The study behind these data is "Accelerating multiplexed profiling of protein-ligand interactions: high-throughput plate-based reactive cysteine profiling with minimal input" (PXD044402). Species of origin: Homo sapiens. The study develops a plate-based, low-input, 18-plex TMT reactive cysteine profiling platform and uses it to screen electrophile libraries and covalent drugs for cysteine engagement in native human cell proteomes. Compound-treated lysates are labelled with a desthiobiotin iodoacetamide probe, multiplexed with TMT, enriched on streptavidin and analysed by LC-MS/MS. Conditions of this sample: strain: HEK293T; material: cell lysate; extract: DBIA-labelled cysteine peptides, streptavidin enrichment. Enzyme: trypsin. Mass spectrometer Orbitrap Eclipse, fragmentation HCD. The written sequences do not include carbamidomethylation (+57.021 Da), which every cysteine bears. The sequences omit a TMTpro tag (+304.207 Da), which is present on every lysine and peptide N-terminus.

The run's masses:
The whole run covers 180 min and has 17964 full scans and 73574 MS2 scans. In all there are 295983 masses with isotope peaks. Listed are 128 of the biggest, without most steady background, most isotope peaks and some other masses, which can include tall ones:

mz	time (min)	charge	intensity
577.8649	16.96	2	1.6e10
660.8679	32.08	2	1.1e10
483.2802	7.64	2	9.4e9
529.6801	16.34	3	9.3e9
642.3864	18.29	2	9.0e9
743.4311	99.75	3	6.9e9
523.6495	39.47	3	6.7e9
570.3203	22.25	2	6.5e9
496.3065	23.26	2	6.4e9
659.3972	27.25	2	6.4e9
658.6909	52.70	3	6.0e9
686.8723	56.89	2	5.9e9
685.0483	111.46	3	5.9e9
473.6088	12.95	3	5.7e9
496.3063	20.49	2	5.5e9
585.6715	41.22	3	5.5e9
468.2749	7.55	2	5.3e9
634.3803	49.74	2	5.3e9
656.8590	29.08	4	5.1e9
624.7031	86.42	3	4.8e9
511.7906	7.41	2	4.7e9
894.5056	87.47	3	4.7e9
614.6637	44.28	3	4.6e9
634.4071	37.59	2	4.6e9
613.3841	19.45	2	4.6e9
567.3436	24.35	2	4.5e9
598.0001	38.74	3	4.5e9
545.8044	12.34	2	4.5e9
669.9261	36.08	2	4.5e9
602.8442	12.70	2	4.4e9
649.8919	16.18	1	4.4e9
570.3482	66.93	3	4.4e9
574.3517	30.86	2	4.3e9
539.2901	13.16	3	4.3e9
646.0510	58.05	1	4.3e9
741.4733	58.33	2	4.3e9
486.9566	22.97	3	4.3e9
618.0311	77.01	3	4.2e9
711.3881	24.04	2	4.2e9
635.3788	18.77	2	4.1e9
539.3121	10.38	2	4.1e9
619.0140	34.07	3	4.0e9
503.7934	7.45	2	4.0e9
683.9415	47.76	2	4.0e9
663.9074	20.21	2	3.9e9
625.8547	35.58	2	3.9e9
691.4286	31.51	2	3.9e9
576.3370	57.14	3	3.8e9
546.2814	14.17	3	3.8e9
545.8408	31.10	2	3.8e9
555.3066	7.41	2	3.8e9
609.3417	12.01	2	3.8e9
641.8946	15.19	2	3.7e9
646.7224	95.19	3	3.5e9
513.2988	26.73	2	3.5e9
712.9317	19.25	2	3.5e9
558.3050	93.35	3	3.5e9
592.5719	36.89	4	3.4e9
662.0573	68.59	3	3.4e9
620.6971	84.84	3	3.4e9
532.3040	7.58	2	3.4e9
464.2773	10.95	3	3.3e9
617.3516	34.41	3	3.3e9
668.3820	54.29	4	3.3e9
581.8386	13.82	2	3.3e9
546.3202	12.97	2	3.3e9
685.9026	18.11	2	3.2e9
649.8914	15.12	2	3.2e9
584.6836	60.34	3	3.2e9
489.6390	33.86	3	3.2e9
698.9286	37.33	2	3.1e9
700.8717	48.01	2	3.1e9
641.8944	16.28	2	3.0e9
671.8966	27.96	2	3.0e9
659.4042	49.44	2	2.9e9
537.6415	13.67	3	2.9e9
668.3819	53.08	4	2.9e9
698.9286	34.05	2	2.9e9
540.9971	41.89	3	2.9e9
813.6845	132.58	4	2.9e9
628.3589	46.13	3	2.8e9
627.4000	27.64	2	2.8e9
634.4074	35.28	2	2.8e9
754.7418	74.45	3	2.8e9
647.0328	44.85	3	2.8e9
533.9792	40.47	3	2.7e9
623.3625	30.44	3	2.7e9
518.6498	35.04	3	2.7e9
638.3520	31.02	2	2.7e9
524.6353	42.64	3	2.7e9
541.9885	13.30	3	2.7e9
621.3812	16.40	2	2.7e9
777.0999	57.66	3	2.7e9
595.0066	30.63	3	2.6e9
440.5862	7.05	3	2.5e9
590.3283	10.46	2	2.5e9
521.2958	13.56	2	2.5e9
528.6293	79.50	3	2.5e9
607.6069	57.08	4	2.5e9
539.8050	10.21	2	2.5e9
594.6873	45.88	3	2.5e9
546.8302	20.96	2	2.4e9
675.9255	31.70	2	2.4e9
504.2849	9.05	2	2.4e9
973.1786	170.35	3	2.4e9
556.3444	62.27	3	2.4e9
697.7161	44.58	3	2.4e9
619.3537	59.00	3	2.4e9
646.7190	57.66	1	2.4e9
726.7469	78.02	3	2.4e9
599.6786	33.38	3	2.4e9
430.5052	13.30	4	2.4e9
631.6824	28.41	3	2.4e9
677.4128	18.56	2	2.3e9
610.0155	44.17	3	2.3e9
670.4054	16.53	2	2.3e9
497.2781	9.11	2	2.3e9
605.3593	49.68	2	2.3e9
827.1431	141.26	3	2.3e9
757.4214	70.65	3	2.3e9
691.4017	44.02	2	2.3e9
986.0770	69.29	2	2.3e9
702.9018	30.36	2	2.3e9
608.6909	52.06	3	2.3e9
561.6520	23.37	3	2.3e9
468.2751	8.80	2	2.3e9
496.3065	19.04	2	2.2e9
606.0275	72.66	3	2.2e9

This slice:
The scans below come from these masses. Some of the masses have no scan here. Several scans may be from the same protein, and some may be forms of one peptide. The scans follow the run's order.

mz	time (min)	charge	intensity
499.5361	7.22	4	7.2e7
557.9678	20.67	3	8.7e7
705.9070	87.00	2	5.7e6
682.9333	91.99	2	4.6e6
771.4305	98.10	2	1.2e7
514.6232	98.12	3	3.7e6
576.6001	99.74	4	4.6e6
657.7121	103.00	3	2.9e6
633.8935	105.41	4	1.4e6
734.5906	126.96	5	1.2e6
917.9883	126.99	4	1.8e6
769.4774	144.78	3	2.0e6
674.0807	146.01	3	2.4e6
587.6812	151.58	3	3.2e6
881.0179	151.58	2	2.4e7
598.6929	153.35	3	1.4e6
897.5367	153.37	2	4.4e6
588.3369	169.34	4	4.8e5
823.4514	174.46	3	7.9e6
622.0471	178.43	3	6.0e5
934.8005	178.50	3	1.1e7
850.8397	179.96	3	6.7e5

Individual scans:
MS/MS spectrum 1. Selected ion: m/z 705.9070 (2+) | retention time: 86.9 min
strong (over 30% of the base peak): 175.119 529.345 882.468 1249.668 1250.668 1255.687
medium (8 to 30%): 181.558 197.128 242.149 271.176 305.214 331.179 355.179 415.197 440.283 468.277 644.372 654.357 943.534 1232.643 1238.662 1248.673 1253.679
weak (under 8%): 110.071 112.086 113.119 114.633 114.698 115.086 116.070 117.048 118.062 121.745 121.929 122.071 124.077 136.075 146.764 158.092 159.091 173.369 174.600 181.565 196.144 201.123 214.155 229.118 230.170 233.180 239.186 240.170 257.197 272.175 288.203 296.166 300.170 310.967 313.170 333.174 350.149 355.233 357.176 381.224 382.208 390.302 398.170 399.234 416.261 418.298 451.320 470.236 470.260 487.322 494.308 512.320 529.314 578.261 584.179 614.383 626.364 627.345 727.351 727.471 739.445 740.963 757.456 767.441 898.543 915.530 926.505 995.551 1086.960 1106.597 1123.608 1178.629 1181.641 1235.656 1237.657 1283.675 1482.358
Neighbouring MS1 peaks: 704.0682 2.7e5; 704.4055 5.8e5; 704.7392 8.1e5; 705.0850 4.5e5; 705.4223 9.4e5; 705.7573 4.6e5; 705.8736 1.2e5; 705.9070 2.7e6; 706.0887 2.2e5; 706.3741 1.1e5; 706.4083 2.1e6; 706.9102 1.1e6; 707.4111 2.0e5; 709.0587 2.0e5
Matched peaks: [(112.086, "Imm-R-NH3"), (136.075, "Imm-Y"), (158.092, "y1-NH3"), (159.091, "Imm-W"), (175.119, "y1"), (201.123, "int ID-CO"), (214.155, "int IQ-CO"), (229.118, "int ID"), (242.149, "int IQ"), (271.176, "y2-NH3"), (272.175, "int WI-CO"), (288.203, "y2"), (300.170, "int WI"), (305.214, "intact tag"), (355.233, "int IQL"), (357.176, "int DIQ"), (399.234, "y3-NH3"), (415.197, "int WID"), (416.261, "y3"), (440.283, "a1"), (468.277, "b1"), (470.260, "int IDIQ"), (512.320, "y4-NH3"), (529.345, "y4"), (626.364, "a2"), (627.345, "y5-NH3"), (644.372, "y5"), (654.357, "b2"), (739.445, "a3"), (757.456, "y6"), (767.441, "b3"), (882.468, "b4"), (926.505, "y7-NH3"), (943.534, "y7"), (995.551, "b5"), (1123.608, "b6")]
Assignment: YWIDIQLR, 99%

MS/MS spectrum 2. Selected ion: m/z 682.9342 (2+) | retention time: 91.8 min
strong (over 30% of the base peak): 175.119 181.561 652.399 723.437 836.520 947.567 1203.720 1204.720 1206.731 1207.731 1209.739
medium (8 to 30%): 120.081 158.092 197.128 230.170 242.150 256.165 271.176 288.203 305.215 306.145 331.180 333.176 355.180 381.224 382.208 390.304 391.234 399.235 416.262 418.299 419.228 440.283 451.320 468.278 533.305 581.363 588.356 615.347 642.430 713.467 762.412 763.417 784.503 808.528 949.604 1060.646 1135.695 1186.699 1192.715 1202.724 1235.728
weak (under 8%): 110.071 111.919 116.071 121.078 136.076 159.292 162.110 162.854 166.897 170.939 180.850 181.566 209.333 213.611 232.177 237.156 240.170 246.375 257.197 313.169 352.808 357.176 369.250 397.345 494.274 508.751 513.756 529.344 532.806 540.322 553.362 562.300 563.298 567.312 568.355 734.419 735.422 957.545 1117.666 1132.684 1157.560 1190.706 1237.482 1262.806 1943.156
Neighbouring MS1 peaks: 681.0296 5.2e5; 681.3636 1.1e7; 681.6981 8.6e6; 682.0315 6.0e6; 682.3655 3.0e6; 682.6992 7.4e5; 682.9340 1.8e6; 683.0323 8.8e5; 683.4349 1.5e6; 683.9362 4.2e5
Matched peaks: [(136.076, "Imm-Y"), (158.092, "y1-NH3"), (175.119, "y1"), (256.165, "int AAI"), (271.176, "y2-NH3"), (288.203, "y2"), (305.215, "intact tag"), (306.145, "int YAA"), (369.250, "int AAII"), (390.304, "a1"), (399.235, "y3-NH3"), (416.262, "y3"), (418.299, "b1"), (419.228, "int YAAI"), (529.344, "y4"), (553.362, "a2"), (581.363, "b2"), (642.430, "y5"), (652.399, "b3"), (713.467, "y6"), (723.437, "b4"), (784.503, "y7"), (808.528, "a5"), (836.520, "b5"), (947.567, "y8"), (949.604, "b6")]
Assignment: LYAAIIQLR, 99%

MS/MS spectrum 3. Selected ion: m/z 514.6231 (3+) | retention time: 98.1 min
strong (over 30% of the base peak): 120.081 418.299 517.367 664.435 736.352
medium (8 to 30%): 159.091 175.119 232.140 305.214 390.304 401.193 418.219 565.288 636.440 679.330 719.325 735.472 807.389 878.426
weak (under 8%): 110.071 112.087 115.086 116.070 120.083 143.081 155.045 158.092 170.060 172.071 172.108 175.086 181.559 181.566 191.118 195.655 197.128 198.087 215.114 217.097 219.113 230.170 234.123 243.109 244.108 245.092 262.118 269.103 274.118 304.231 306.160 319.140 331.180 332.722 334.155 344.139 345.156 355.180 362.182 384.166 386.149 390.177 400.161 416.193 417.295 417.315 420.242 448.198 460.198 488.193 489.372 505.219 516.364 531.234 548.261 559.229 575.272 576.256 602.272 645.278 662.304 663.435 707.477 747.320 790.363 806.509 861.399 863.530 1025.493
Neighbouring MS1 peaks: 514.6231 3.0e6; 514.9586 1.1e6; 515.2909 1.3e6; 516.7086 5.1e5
Matched peaks: [(112.087, "Imm-R-NH3"), (115.086, "int AA-CO"), (120.081, "Imm-F"), (143.081, "int AA"), (158.092, "y1-NH3"), (159.091, "Imm-W"), (172.071, "int GN"), (175.119, "y1"), (191.118, "int FA-CO"), (215.114, "y2-NH3"), (219.113, "int FA"), (232.140, "y2"), (234.123, "int NF-CO"), (243.109, "int AGN"), (244.108, "int WG"), (262.118, "int NF"), (305.214, "intact tag"), (306.160, "int FW-CO"), (319.140, "int GNF"), (334.155, "int FW"), (390.177, "int AGNF"), (390.304, "a1"), (401.193, "y3-NH3"), (418.219, "y3"), (418.299, "b1"), (448.198, "int NFW"), (489.372, "a2"), (505.219, "int GNFW"), (517.367, "b2"), (548.261, "y4-NH3"), (565.288, "y4"), (636.440, "a3"), (662.304, "y5-NH3"), (664.435, "b3"), (679.330, "y5"), (707.477, "a4"), (719.325, "y6-NH3"), (735.472, "b4"), (736.352, "y6"), (790.363, "y7-NH3"), (806.509, "b5"), (807.389, "y7"), (861.399, "y8-NH3"), (863.530, "b6"), (878.426, "y8"), (1025.493, "y9")]
Assignment: IVFAAGNFWGR, 99%

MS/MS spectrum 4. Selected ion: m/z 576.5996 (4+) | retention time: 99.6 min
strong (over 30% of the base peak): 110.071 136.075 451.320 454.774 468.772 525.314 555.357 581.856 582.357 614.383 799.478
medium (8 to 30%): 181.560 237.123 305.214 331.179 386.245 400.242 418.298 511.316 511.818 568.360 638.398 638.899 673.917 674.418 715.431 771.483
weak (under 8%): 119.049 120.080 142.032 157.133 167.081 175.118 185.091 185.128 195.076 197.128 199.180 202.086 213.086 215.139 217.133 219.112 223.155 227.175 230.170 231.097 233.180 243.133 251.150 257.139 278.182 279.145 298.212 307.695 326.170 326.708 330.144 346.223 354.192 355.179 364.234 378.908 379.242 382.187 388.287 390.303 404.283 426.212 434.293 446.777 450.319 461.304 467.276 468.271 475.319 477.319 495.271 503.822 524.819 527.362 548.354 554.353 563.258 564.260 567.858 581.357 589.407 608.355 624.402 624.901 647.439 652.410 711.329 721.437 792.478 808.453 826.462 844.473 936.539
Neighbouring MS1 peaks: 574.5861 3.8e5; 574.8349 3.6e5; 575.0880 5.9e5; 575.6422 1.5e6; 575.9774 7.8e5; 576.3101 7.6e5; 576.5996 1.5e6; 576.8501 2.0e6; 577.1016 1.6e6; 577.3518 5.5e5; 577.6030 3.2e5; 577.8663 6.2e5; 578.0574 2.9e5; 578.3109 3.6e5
Matched peaks: [(110.071, "Imm-H"), (120.080, "Imm-F"), (136.075, "Imm-Y"), (157.133, "int IA-CO"), (185.128, "int IA"), (199.180, "int IL-CO"), (213.086, "int ET-H2O"), (215.139, "int LE-CO"), (223.155, "int HI-CO"), (227.175, "int IL"), (231.097, "int ET"), (243.133, "int LE"), (251.150, "int HI"), (278.182, "b2++"), (298.212, "int LIA"), (305.214, "intact tag"), (307.695, "y2++"), (326.708, "b3++"), (364.234, "int HIL"), (382.187, "int HPF"), (390.303, "a1"), (400.242, "b4++"), (418.298, "b1"), (434.293, "y1-NH3"), (451.320, "y1"), (468.772, "b5++"), (477.319, "int HILI"), (495.271, "int PFHI"), (525.314, "b6++"), (527.362, "a2"), (555.357, "b2"), (581.856, "b7++"), (582.357, "b7++ isotope"), (608.355, "int PFHIL"), (614.383, "y2"), (638.398, "b8++"), (638.899, "b8++ isotope"), (652.410, "b3"), (673.917, "b9++"), (674.418, "b9++ isotope"), (715.431, "y3"), (721.437, "int PFHILI"), (771.483, "a4"), (799.478, "b4"), (826.462, "y4-H2O"), (844.473, "y4"), (936.539, "b5")]
Assignment: IHPFHILIALETYK, 99%

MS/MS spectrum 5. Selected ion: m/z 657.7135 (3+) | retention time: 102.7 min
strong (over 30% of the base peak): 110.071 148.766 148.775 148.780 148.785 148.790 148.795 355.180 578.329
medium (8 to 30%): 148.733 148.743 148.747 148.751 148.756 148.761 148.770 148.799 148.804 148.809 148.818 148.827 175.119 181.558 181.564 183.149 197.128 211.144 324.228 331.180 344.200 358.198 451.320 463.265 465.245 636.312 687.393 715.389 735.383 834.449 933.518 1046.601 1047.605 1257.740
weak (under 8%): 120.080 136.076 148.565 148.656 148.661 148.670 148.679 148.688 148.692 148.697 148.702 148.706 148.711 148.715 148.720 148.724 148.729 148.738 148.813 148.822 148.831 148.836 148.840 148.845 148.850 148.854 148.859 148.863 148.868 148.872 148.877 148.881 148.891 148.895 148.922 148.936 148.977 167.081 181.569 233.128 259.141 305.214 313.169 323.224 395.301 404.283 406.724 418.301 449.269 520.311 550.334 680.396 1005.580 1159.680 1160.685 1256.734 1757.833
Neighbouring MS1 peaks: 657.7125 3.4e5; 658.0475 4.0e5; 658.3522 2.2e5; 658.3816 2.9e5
Matched peaks: [(110.071, "Imm-H"), (175.119, "y1"), (259.141, "y2-NH3"), (305.214, "intact tag"), (324.228, "int PLL"), (358.198, "b3++"), (406.724, "b4++"), (463.265, "b5++"), (465.245, "b1"), (550.334, "a2"), (578.329, "b2"), (636.312, "y5"), (687.393, "a3"), (715.389, "b3"), (735.383, "y6"), (834.449, "y7"), (933.518, "y8"), (1046.601, "y9"), (1047.605, "y9 isotope"), (1159.680, "y10"), (1256.734, "y11")]
Assignment: CLHPLLVVVSCLTR, 99%

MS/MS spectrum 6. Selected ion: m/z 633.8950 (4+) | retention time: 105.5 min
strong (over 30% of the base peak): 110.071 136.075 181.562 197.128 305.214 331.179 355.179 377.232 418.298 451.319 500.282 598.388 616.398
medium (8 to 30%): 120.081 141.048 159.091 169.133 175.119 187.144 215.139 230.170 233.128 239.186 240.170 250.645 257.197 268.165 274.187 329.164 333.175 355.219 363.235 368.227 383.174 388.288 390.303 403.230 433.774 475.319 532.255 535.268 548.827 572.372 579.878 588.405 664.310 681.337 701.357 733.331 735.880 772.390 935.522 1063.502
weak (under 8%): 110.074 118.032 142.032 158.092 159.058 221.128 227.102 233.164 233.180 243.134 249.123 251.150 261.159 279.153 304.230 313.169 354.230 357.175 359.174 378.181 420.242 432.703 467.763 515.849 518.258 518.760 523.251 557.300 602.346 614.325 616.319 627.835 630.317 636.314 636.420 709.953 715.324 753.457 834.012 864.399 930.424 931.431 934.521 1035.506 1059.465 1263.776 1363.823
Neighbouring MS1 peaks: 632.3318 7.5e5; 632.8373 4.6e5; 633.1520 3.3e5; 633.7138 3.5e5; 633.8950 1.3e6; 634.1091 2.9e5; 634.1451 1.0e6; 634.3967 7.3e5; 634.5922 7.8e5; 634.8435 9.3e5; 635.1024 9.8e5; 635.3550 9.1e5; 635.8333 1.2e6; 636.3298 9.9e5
Matched peaks: [(110.071, "Imm-H"), (120.081, "Imm-F"), (305.214, "intact tag"), (368.227, "b4-H2O++"), (377.232, "b4++"), (390.303, "a1"), (418.298, "b1"), (433.774, "b5++"), (451.319, "y1"), (515.849, "y3++"), (548.827, "b7-H2O++"), (579.878, "y4++"), (588.405, "a3"), (598.388, "b3-H2O"), (616.398, "b3"), (636.420, "y5++"), (709.953, "y6++"), (753.457, "b4"), (834.012, "y8++")]
Assignment: IPTHLFTFIQFKK, 99%

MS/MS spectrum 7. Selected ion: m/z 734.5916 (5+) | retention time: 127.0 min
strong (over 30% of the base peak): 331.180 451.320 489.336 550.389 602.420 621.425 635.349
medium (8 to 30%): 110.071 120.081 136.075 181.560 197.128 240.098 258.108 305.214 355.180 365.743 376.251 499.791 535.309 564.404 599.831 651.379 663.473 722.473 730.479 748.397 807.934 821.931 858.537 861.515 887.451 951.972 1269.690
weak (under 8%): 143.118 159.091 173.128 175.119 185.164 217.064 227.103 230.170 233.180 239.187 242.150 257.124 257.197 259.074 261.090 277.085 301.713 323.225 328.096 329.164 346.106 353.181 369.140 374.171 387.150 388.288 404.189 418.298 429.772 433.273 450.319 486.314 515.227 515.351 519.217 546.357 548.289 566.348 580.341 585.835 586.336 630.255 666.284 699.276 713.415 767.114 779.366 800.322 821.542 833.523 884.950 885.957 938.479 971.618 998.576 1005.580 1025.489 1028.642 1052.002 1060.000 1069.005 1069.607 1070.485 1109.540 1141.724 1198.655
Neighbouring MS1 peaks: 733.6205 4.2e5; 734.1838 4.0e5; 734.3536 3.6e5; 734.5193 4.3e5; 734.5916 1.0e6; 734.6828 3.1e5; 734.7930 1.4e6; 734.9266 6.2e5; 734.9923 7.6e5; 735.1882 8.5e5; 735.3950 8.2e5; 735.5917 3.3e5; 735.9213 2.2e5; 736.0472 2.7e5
Matched peaks: [(110.071, "Imm-H"), (120.081, "Imm-F"), (227.103, "int PE"), (240.098, "int EQ-H2O"), (258.108, "int EQ"), (259.074, "int EM(ox)-H2O"), (261.090, "int ME"), (277.085, "int EM(ox)"), (305.214, "intact tag"), (369.140, "int EQE-H2O"), (374.171, "int PEF"), (387.150, "int EQE"), (433.273, "b1"), (451.320, "y1"), (499.791, "b6++"), (515.351, "y7-H2O++"), (535.309, "b7++"), (564.404, "y2"), (580.341, "b2"), (599.831, "b8++"), (621.425, "y3"), (635.349, "b9++"), (651.379, "b3"), (722.473, "y4"), (748.397, "b11++"), (821.542, "y5"), (821.931, "b12++"), (833.523, "a5"), (861.515, "b5"), (887.451, "b13++"), (951.972, "b14++"), (998.576, "b6"), (1025.489, "b15++"), (1060.000, "b16-H2O++"), (1069.005, "b16++"), (1069.607, "b7"), (1109.540, "b17-H2O++"), (1198.655, "b8"), (1269.690, "b9")]
Assignment: QFAPIHAEAPEFMEM(ox)SVEQEILVTGIK, 98%

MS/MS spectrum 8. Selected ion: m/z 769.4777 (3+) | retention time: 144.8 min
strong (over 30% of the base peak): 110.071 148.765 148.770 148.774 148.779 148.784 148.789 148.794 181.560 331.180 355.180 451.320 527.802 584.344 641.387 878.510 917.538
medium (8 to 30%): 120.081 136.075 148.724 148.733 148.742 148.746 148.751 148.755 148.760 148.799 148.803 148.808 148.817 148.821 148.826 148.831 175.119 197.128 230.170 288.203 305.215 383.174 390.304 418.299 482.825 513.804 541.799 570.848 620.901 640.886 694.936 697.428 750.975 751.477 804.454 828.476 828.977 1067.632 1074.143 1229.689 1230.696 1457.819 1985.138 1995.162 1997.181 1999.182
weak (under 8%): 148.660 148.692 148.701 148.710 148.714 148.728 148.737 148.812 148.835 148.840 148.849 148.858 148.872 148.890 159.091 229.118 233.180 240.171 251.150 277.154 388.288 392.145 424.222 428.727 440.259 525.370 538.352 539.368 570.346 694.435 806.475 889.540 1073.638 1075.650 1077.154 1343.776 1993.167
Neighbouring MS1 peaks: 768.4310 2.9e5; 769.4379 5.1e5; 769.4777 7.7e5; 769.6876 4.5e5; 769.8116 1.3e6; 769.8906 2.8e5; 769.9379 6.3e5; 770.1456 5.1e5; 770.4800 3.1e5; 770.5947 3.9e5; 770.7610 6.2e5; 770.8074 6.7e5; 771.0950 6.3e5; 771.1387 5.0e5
Matched peaks: [(120.081, "Imm-F"), (136.075, "Imm-Y"), (175.119, "y1"), (288.203, "y2"), (305.215, "intact tag"), (390.304, "a1"), (418.299, "b1"), (482.825, "b3++"), (539.368, "b4++"), (620.901, "b5++"), (694.435, "b6++"), (694.936, "b6++ isotope"), (750.975, "b7++"), (751.477, "b7++ isotope"), (806.475, "y6"), (1229.689, "y9")]
Assignment: LKNLYFLYLIELR, 90%

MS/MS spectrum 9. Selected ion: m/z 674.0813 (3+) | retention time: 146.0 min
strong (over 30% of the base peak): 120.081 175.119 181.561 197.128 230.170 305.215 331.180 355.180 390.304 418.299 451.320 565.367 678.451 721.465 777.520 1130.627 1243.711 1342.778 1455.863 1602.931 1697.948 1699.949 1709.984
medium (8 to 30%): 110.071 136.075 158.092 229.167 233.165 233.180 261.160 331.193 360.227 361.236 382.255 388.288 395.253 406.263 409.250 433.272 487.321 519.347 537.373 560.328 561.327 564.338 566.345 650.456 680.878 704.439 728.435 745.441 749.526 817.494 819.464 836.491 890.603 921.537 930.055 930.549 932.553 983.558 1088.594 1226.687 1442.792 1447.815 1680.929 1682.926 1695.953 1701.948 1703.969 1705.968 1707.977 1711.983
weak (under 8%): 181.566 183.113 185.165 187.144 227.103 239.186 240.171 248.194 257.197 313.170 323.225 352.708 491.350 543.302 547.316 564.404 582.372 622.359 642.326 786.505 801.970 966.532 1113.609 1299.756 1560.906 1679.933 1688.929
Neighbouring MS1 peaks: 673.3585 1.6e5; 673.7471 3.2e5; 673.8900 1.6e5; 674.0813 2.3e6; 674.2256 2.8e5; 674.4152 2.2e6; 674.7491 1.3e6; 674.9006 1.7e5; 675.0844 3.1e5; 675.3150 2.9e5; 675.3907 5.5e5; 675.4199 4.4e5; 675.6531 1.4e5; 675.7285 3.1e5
Matched peaks: [(120.081, "Imm-F"), (158.092, "y1-NH3"), (175.119, "y1"), (233.165, "int FL-CO"), (261.160, "int FL"), (305.215, "intact tag"), (360.227, "int FLV"), (361.236, "y3++"), (390.304, "a1"), (418.299, "b1"), (537.373, "a2"), (565.367, "b2"), (622.359, "y7++"), (650.456, "a3"), (678.451, "b3"), (704.439, "y3-NH3"), (721.465, "y3"), (728.435, "y9++"), (749.526, "a4"), (777.520, "b4"), (801.970, "y10++"), (819.464, "y4-NH3"), (836.491, "y4"), (890.603, "b5"), (966.532, "y5-NH3"), (983.558, "y5"), (1113.609, "y6-NH3"), (1130.627, "y6"), (1226.687, "y7-NH3"), (1243.711, "y7"), (1299.756, "b8"), (1342.778, "y8"), (1455.863, "y9"), (1602.931, "y10")]
Assignment: LFLVLFFDNKR, 99%

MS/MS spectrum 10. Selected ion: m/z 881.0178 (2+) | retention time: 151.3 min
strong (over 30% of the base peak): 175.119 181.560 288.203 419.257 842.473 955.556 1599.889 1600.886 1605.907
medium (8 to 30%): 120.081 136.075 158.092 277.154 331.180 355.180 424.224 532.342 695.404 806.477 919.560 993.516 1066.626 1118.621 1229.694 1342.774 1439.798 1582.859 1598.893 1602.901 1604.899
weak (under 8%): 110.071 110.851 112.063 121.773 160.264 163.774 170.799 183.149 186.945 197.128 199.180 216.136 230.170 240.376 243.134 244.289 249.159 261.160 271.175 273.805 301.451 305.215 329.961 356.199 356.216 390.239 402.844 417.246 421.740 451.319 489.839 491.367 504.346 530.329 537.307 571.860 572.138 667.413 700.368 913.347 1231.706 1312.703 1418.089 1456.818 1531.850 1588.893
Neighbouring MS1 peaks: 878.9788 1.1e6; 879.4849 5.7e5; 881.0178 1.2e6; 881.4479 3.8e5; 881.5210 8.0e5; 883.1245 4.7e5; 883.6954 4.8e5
Against scan 8, this peptide measures about 545.39 Da lighter. Shared peaks include scan 8's y1, y2, y6 and y9.
Matched peaks: [(120.081, "Imm-F"), (136.075, "Imm-Y"), (158.092, "y1-NH3"), (175.119, "y1"), (243.134, "int IE"), (249.159, "int LY-CO"), (261.160, "int FL"), (271.175, "y2-NH3"), (277.154, "int LY"), (288.203, "y2"), (305.215, "intact tag"), (356.216, "int LIE"), (390.239, "int LYL"), (417.246, "y3"), (419.257, "b1"), (424.224, "int LYF"), (504.346, "a2"), (530.329, "y4"), (532.342, "b2"), (537.307, "int LYFL"), (667.413, "a3"), (695.404, "b3"), (806.477, "y6"), (842.473, "b4"), (919.560, "y7"), (955.556, "b5"), (1066.626, "y8"), (1118.621, "b6"), (1229.694, "y9"), (1231.706, "b7"), (1342.774, "y10")]
Assignment: NLYFLYLIELR, 99%

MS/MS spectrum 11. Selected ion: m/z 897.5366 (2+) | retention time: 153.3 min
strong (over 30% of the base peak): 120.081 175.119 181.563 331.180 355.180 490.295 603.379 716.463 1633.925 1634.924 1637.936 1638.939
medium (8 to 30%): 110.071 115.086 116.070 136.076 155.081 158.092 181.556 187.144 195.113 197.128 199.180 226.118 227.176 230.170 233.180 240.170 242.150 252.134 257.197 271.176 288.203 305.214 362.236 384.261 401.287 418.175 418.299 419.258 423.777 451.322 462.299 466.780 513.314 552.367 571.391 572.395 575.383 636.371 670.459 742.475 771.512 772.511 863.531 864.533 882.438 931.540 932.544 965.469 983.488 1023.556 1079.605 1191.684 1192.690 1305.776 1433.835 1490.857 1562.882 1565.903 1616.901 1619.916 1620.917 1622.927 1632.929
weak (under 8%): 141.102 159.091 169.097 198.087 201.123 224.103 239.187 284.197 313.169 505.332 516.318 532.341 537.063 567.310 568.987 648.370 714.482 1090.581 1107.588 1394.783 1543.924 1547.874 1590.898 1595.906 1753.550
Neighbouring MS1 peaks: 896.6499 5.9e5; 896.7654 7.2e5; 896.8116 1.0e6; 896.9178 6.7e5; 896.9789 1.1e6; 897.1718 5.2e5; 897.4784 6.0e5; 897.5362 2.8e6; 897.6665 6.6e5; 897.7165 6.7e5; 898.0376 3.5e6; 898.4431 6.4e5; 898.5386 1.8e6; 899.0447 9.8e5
Matched peaks: [(120.081, "Imm-F"), (158.092, "y1-NH3"), (175.119, "y1"), (242.150, "int GAL"), (271.176, "y2-NH3"), (284.197, "int GIL"), (288.203, "y2"), (305.214, "intact tag"), (362.236, "b1"), (384.261, "y3-NH3"), (401.287, "y3"), (418.175, "int CTVG"), (419.258, "b2"), (462.299, "a3"), (490.295, "b3"), (571.391, "y5"), (575.383, "a4"), (603.379, "b4"), (670.459, "y6"), (716.463, "b5"), (771.512, "y7"), (863.531, "b6"), (931.540, "y8"), (1023.556, "b7"), (1191.684, "y10")]
Assignment: GGALLFCTVGILLR, 99%

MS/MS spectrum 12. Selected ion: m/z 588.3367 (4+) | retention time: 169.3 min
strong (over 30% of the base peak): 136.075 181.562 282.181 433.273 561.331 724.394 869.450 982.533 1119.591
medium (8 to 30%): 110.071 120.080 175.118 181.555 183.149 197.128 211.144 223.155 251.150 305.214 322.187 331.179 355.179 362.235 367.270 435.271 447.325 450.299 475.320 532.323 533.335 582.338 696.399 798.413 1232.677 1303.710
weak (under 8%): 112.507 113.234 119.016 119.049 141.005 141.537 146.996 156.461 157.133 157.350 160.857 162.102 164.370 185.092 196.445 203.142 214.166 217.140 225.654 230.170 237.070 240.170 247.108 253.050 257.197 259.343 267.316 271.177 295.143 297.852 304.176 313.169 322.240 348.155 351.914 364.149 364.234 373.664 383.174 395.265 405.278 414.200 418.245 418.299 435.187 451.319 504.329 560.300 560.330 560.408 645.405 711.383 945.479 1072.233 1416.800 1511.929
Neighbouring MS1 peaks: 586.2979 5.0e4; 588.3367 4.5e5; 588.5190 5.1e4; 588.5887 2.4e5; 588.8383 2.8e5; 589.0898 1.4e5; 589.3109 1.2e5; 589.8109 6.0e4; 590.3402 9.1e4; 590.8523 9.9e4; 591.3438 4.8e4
Matched peaks: [(110.071, "Imm-H"), (120.080, "Imm-F"), (136.075, "Imm-Y"), (175.118, "y1"), (183.149, "int LP-CO"), (211.144, "int LP"), (223.155, "int LH-CO"), (251.150, "int LH"), (271.177, "y2-NH3"), (282.181, "int PLA"), (295.143, "int FF"), (305.214, "intact tag"), (322.187, "int ALH"), (364.149, "int SEF"), (364.234, "int LHL"), (395.265, "int LPLA"), (405.278, "a1"), (418.245, "y3-NH3"), (433.273, "b1"), (435.187, "int ASEF"), (435.271, "y3"), (532.323, "int PLALH"), (533.335, "a2"), (560.300, "y9++"), (561.331, "b2"), (582.338, "y4"), (645.405, "int PLALHL"), (696.399, "a3"), (711.383, "y5"), (724.394, "b3"), (798.413, "y6"), (869.450, "y7"), (982.533, "y8"), (1119.591, "y9"), (1232.677, "y10"), (1303.710, "y11"), (1416.800, "y12")]
Assignment: QQYLPLALHLASEFFLR, 99%

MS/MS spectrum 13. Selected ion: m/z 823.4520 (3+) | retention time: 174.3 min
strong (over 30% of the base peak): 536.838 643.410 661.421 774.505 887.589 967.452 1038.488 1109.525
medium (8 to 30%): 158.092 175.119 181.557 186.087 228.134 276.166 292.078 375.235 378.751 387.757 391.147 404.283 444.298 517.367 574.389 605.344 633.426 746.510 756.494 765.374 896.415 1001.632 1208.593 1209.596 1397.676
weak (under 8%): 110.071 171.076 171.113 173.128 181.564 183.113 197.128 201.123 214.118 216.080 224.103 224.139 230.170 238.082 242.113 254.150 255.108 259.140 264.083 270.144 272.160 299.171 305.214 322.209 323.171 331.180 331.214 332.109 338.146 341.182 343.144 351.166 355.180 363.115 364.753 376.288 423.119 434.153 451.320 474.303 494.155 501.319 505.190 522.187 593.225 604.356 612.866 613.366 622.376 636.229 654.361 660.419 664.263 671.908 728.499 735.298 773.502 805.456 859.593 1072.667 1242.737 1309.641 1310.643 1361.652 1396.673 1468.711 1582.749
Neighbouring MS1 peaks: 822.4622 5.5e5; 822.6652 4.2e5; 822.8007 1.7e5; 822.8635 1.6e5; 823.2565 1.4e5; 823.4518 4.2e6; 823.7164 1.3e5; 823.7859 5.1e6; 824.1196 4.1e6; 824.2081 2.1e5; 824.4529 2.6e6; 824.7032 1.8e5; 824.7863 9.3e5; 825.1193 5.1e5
Matched peaks: [(158.092, "y1-NH3"), (171.113, "int LG"), (173.128, "int SI-CO"), (175.119, "y1"), (183.113, "int SI-H2O"), (186.087, "int NA"), (201.123, "int SI"), (214.118, "int AAA"), (228.134, "int LN"), (254.150, "int TVA-H2O"), (259.140, "y2-NH3"), (264.083, "int MC-CO"), (272.160, "int TVA"), (276.166, "y2"), (292.078, "int MC"), (299.171, "int LNA"), (305.214, "intact tag"), (363.115, "int AMC"), (375.235, "y3"), (376.288, "a1"), (391.147, "int CMV"), (404.283, "b1"), (423.119, "int MCM"), (434.153, "int AAMC"), (474.303, "y4"), (494.155, "int AMCM"), (517.367, "b2"), (522.187, "int MCMV"), (574.389, "b3"), (605.344, "y5"), (633.426, "a4"), (643.410, "b4-H2O"), (661.421, "b4"), (746.510, "a5"), (756.494, "b5-H2O"), (765.374, "y6"), (774.505, "b5"), (859.593, "a6"), (887.589, "b6"), (896.415, "y7"), (967.452, "y8"), (1001.632, "b7"), (1038.488, "y9"), (1072.667, "b8"), (1109.525, "y10"), (1208.593, "y11"), (1209.596, "y11 isotope"), (1242.737, "b10-H2O"), (1309.641, "y12"), (1310.643, "y12 isotope"), (1396.673, "y13"), (1397.676, "y13 isotope")]
Assignment: VLGSILNASTVAAAMCMVVTR, 99%

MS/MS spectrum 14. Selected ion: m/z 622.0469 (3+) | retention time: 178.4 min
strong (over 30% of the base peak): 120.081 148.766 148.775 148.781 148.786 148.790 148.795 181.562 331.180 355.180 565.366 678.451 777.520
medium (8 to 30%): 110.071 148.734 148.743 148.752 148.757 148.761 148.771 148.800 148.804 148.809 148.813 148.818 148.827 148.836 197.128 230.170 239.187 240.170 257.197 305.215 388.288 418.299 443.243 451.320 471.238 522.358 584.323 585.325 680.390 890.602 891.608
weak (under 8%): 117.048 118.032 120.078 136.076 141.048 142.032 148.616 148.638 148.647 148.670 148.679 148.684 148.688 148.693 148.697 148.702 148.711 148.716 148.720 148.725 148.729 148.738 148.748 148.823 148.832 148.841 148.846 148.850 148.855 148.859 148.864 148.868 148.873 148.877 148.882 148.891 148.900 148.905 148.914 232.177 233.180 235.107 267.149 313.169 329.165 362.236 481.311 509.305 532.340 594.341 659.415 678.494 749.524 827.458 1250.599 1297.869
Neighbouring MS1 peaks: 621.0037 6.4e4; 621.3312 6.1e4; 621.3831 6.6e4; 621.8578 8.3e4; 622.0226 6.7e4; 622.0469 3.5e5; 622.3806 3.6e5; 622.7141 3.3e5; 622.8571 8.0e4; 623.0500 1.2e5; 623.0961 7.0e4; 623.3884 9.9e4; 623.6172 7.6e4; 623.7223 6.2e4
Against scan 9, this peptide measures about 156.10 Da lighter. Recurring here: scan 9's b1, b2, b3, b4 and b5. Moved by the same mass: scan 9's y4 to 680.390 (y3 here), y5 to 827.458 (y4 here).
Matched peaks: [(120.081, "Imm-F"), (305.215, "intact tag"), (418.299, "b1"), (451.320, "y1"), (565.366, "b2"), (585.325, "y7-NH3++"), (678.451, "b3"), (680.390, "y3"), (749.524, "a4"), (777.520, "b4"), (827.458, "y4"), (890.602, "b5")]
Assignment: LFLVLFFDNK, 99%

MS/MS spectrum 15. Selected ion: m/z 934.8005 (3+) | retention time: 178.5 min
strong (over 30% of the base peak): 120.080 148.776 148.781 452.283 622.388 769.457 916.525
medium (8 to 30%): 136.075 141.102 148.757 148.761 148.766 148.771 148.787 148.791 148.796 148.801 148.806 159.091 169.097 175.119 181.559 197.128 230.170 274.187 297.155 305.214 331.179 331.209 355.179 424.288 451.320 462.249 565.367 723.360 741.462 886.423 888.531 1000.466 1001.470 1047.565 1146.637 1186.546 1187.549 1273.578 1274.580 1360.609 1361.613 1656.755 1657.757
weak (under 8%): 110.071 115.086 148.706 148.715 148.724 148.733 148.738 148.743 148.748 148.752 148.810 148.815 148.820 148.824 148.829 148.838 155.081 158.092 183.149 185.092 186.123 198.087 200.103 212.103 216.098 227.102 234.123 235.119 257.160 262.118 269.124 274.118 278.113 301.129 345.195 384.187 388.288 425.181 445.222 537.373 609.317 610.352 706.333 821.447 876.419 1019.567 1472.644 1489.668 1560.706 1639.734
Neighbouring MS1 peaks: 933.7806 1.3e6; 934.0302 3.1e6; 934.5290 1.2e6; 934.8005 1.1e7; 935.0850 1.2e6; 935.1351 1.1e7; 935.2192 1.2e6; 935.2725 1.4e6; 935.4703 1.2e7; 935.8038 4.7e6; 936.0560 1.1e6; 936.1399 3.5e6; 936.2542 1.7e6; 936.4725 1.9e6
Matched peaks: [(120.080, "Imm-F"), (136.075, "Imm-Y"), (141.102, "int PA-CO"), (158.092, "y1-NH3"), (159.091, "Imm-W"), (169.097, "int PA"), (175.119, "y1"), (197.128, "int VP"), (198.087, "int QS-H2O"), (200.103, "int AQ"), (216.098, "int QS"), (234.123, "int NF-CO"), (257.160, "y2-NH3"), (262.118, "int NF"), (274.118, "int SW"), (274.187, "y2"), (278.113, "int NY"), (297.155, "int PAQ"), (301.129, "int WN"), (305.214, "intact tag"), (331.209, "y3"), (384.187, "int PAQS"), (424.288, "a1"), (425.181, "int YNF"), (445.222, "y4-NH3"), (452.283, "b1"), (462.249, "y4"), (537.373, "a2"), (565.367, "b2"), (609.317, "y5"), (622.388, "b3"), (706.333, "y6-NH3"), (723.360, "y6"), (741.462, "a4"), (769.457, "b4"), (886.423, "y7"), (888.531, "a5"), (916.525, "b5"), (1000.466, "y8"), (1001.470, "y8 isotope"), (1019.567, "a6"), (1047.565, "b6"), (1146.637, "b7"), (1186.546, "y9"), (1187.549, "y9 isotope"), (1273.578, "y10"), (1274.580, "y10 isotope"), (1360.609, "y11"), (1361.613, "y11 isotope"), (1639.734, "y14-NH3"), (1656.755, "y14"), (1657.757, "y14 isotope")]
Assignment: FLGFFMVPAQSSWNYNFMGVR, 99%

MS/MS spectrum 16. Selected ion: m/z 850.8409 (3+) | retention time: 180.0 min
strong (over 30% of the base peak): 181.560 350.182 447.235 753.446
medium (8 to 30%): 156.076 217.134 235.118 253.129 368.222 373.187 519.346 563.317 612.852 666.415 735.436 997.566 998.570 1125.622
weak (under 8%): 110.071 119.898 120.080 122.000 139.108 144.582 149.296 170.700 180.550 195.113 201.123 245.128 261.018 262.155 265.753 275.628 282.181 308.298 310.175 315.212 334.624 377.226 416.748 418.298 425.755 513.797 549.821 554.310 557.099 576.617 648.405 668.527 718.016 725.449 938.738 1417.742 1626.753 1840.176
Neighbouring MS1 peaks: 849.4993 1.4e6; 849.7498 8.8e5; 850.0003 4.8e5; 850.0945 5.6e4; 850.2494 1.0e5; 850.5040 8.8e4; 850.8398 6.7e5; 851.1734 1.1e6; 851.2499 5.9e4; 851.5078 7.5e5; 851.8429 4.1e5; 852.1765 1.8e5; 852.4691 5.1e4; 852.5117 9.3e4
Matched peaks: [(110.071, "Imm-H"), (120.080, "Imm-F"), (156.076, "y1"), (195.113, "int PP"), (201.123, "int LS"), (217.134, "int PF-CO"), (235.118, "y2-H2O"), (245.128, "int PF"), (253.129, "y2"), (350.182, "y3"), (373.187, "int PFQ"), (418.298, "b1"), (447.235, "y4"), (519.346, "b2"), (648.405, "b3-H2O"), (666.415, "b3"), (725.449, "a4"), (735.436, "b4-H2O"), (753.446, "b4"), (997.566, "b6"), (998.570, "b6 isotope"), (1125.622, "b7")]
Assignment: LTFSPFQVLSLLLVLQPPPH, 99%

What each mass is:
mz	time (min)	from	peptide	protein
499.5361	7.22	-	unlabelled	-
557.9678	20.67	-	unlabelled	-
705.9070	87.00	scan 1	YWIDIQLR	PRPF8
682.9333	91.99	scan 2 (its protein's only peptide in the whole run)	LYAAIIQLR	GLE1 (rests on one peptide)
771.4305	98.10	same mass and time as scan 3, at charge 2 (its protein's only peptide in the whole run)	IVFAAGNFWGR	OAT (rests on one peptide)
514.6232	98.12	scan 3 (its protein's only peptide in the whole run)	IVFAAGNFWGR	OAT (rests on one peptide)
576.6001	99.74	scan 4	IHPFHILIALETYK	RO60
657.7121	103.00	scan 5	CLHPLLVVVSCLTR	DHX30
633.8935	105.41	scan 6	IPTHLFTFIQFKK	RO60
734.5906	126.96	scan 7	QFAPIHAEAPEFMEM(ox)SVEQEILVTGIK	ATP5F1B
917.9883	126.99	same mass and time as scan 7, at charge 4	QFAPIHAEAPEFMEM(ox)SVEQEILVTGIK	ATP5F1B
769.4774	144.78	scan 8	LKNLYFLYLIELR	ERO1A (or a close relative)
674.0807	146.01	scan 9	LFLVLFFDNKR	BRPF3 (or a close relative)
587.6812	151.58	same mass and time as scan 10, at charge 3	NLYFLYLIELR	ERO1A (or a close relative)
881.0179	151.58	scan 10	NLYFLYLIELR	ERO1A (or a close relative)
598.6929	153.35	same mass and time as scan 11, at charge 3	GGALLFCTVGILLR	DHX30
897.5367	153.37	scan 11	GGALLFCTVGILLR	DHX30
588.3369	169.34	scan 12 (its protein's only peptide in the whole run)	QQYLPLALHLASEFFLR	PDS5A (rests on one peptide)
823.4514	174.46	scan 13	VLGSILNASTVAAAMCMVVTR	RO60
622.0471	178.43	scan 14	LFLVLFFDNK	BRPF3 (or a close relative)
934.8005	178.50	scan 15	FLGFFMVPAQSSWNYNFMGVR	PRPF8
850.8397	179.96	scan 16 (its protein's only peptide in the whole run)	LTFSPFQVLSLLLVLQPPPH	MAN2C1 (rests on one peptide)

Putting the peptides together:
- Scans 1 and 15: 2 peptides of Pre-mRNA-processing-splicing factor 8 (PRPF8, Q6P2Q9). These scans cover residues 1660-1667 and 2267-2287 of its 2335 residues.
- Scans 4, 6 and 13: 3 peptides of RNA-binding protein RO60 (RO60, P10155). These scans cover residues 121-133, 319-332 and 385-405 of its 538 residues.
- Scans 5 and 11: 2 peptides of ATP-dependent RNA helicase DHX30 (DHX30, Q7L2E3). These scans cover residues 529-542 and 895-908 of its 1194 residues.
- Scans 8 and 10: 2 peptides of ERO1-like protein alpha (ERO1A, Q96HE7). These scans cover residues 301-313 of its 468 residues. Each could also come from a close relative.
- Scans 9 and 14: 2 peptides of Bromodomain and PHD finger-containing protein 3 (BRPF3, Q9ULD4). These scans cover residues 1133-1143 of its 1205 residues. Each could also come from a close relative.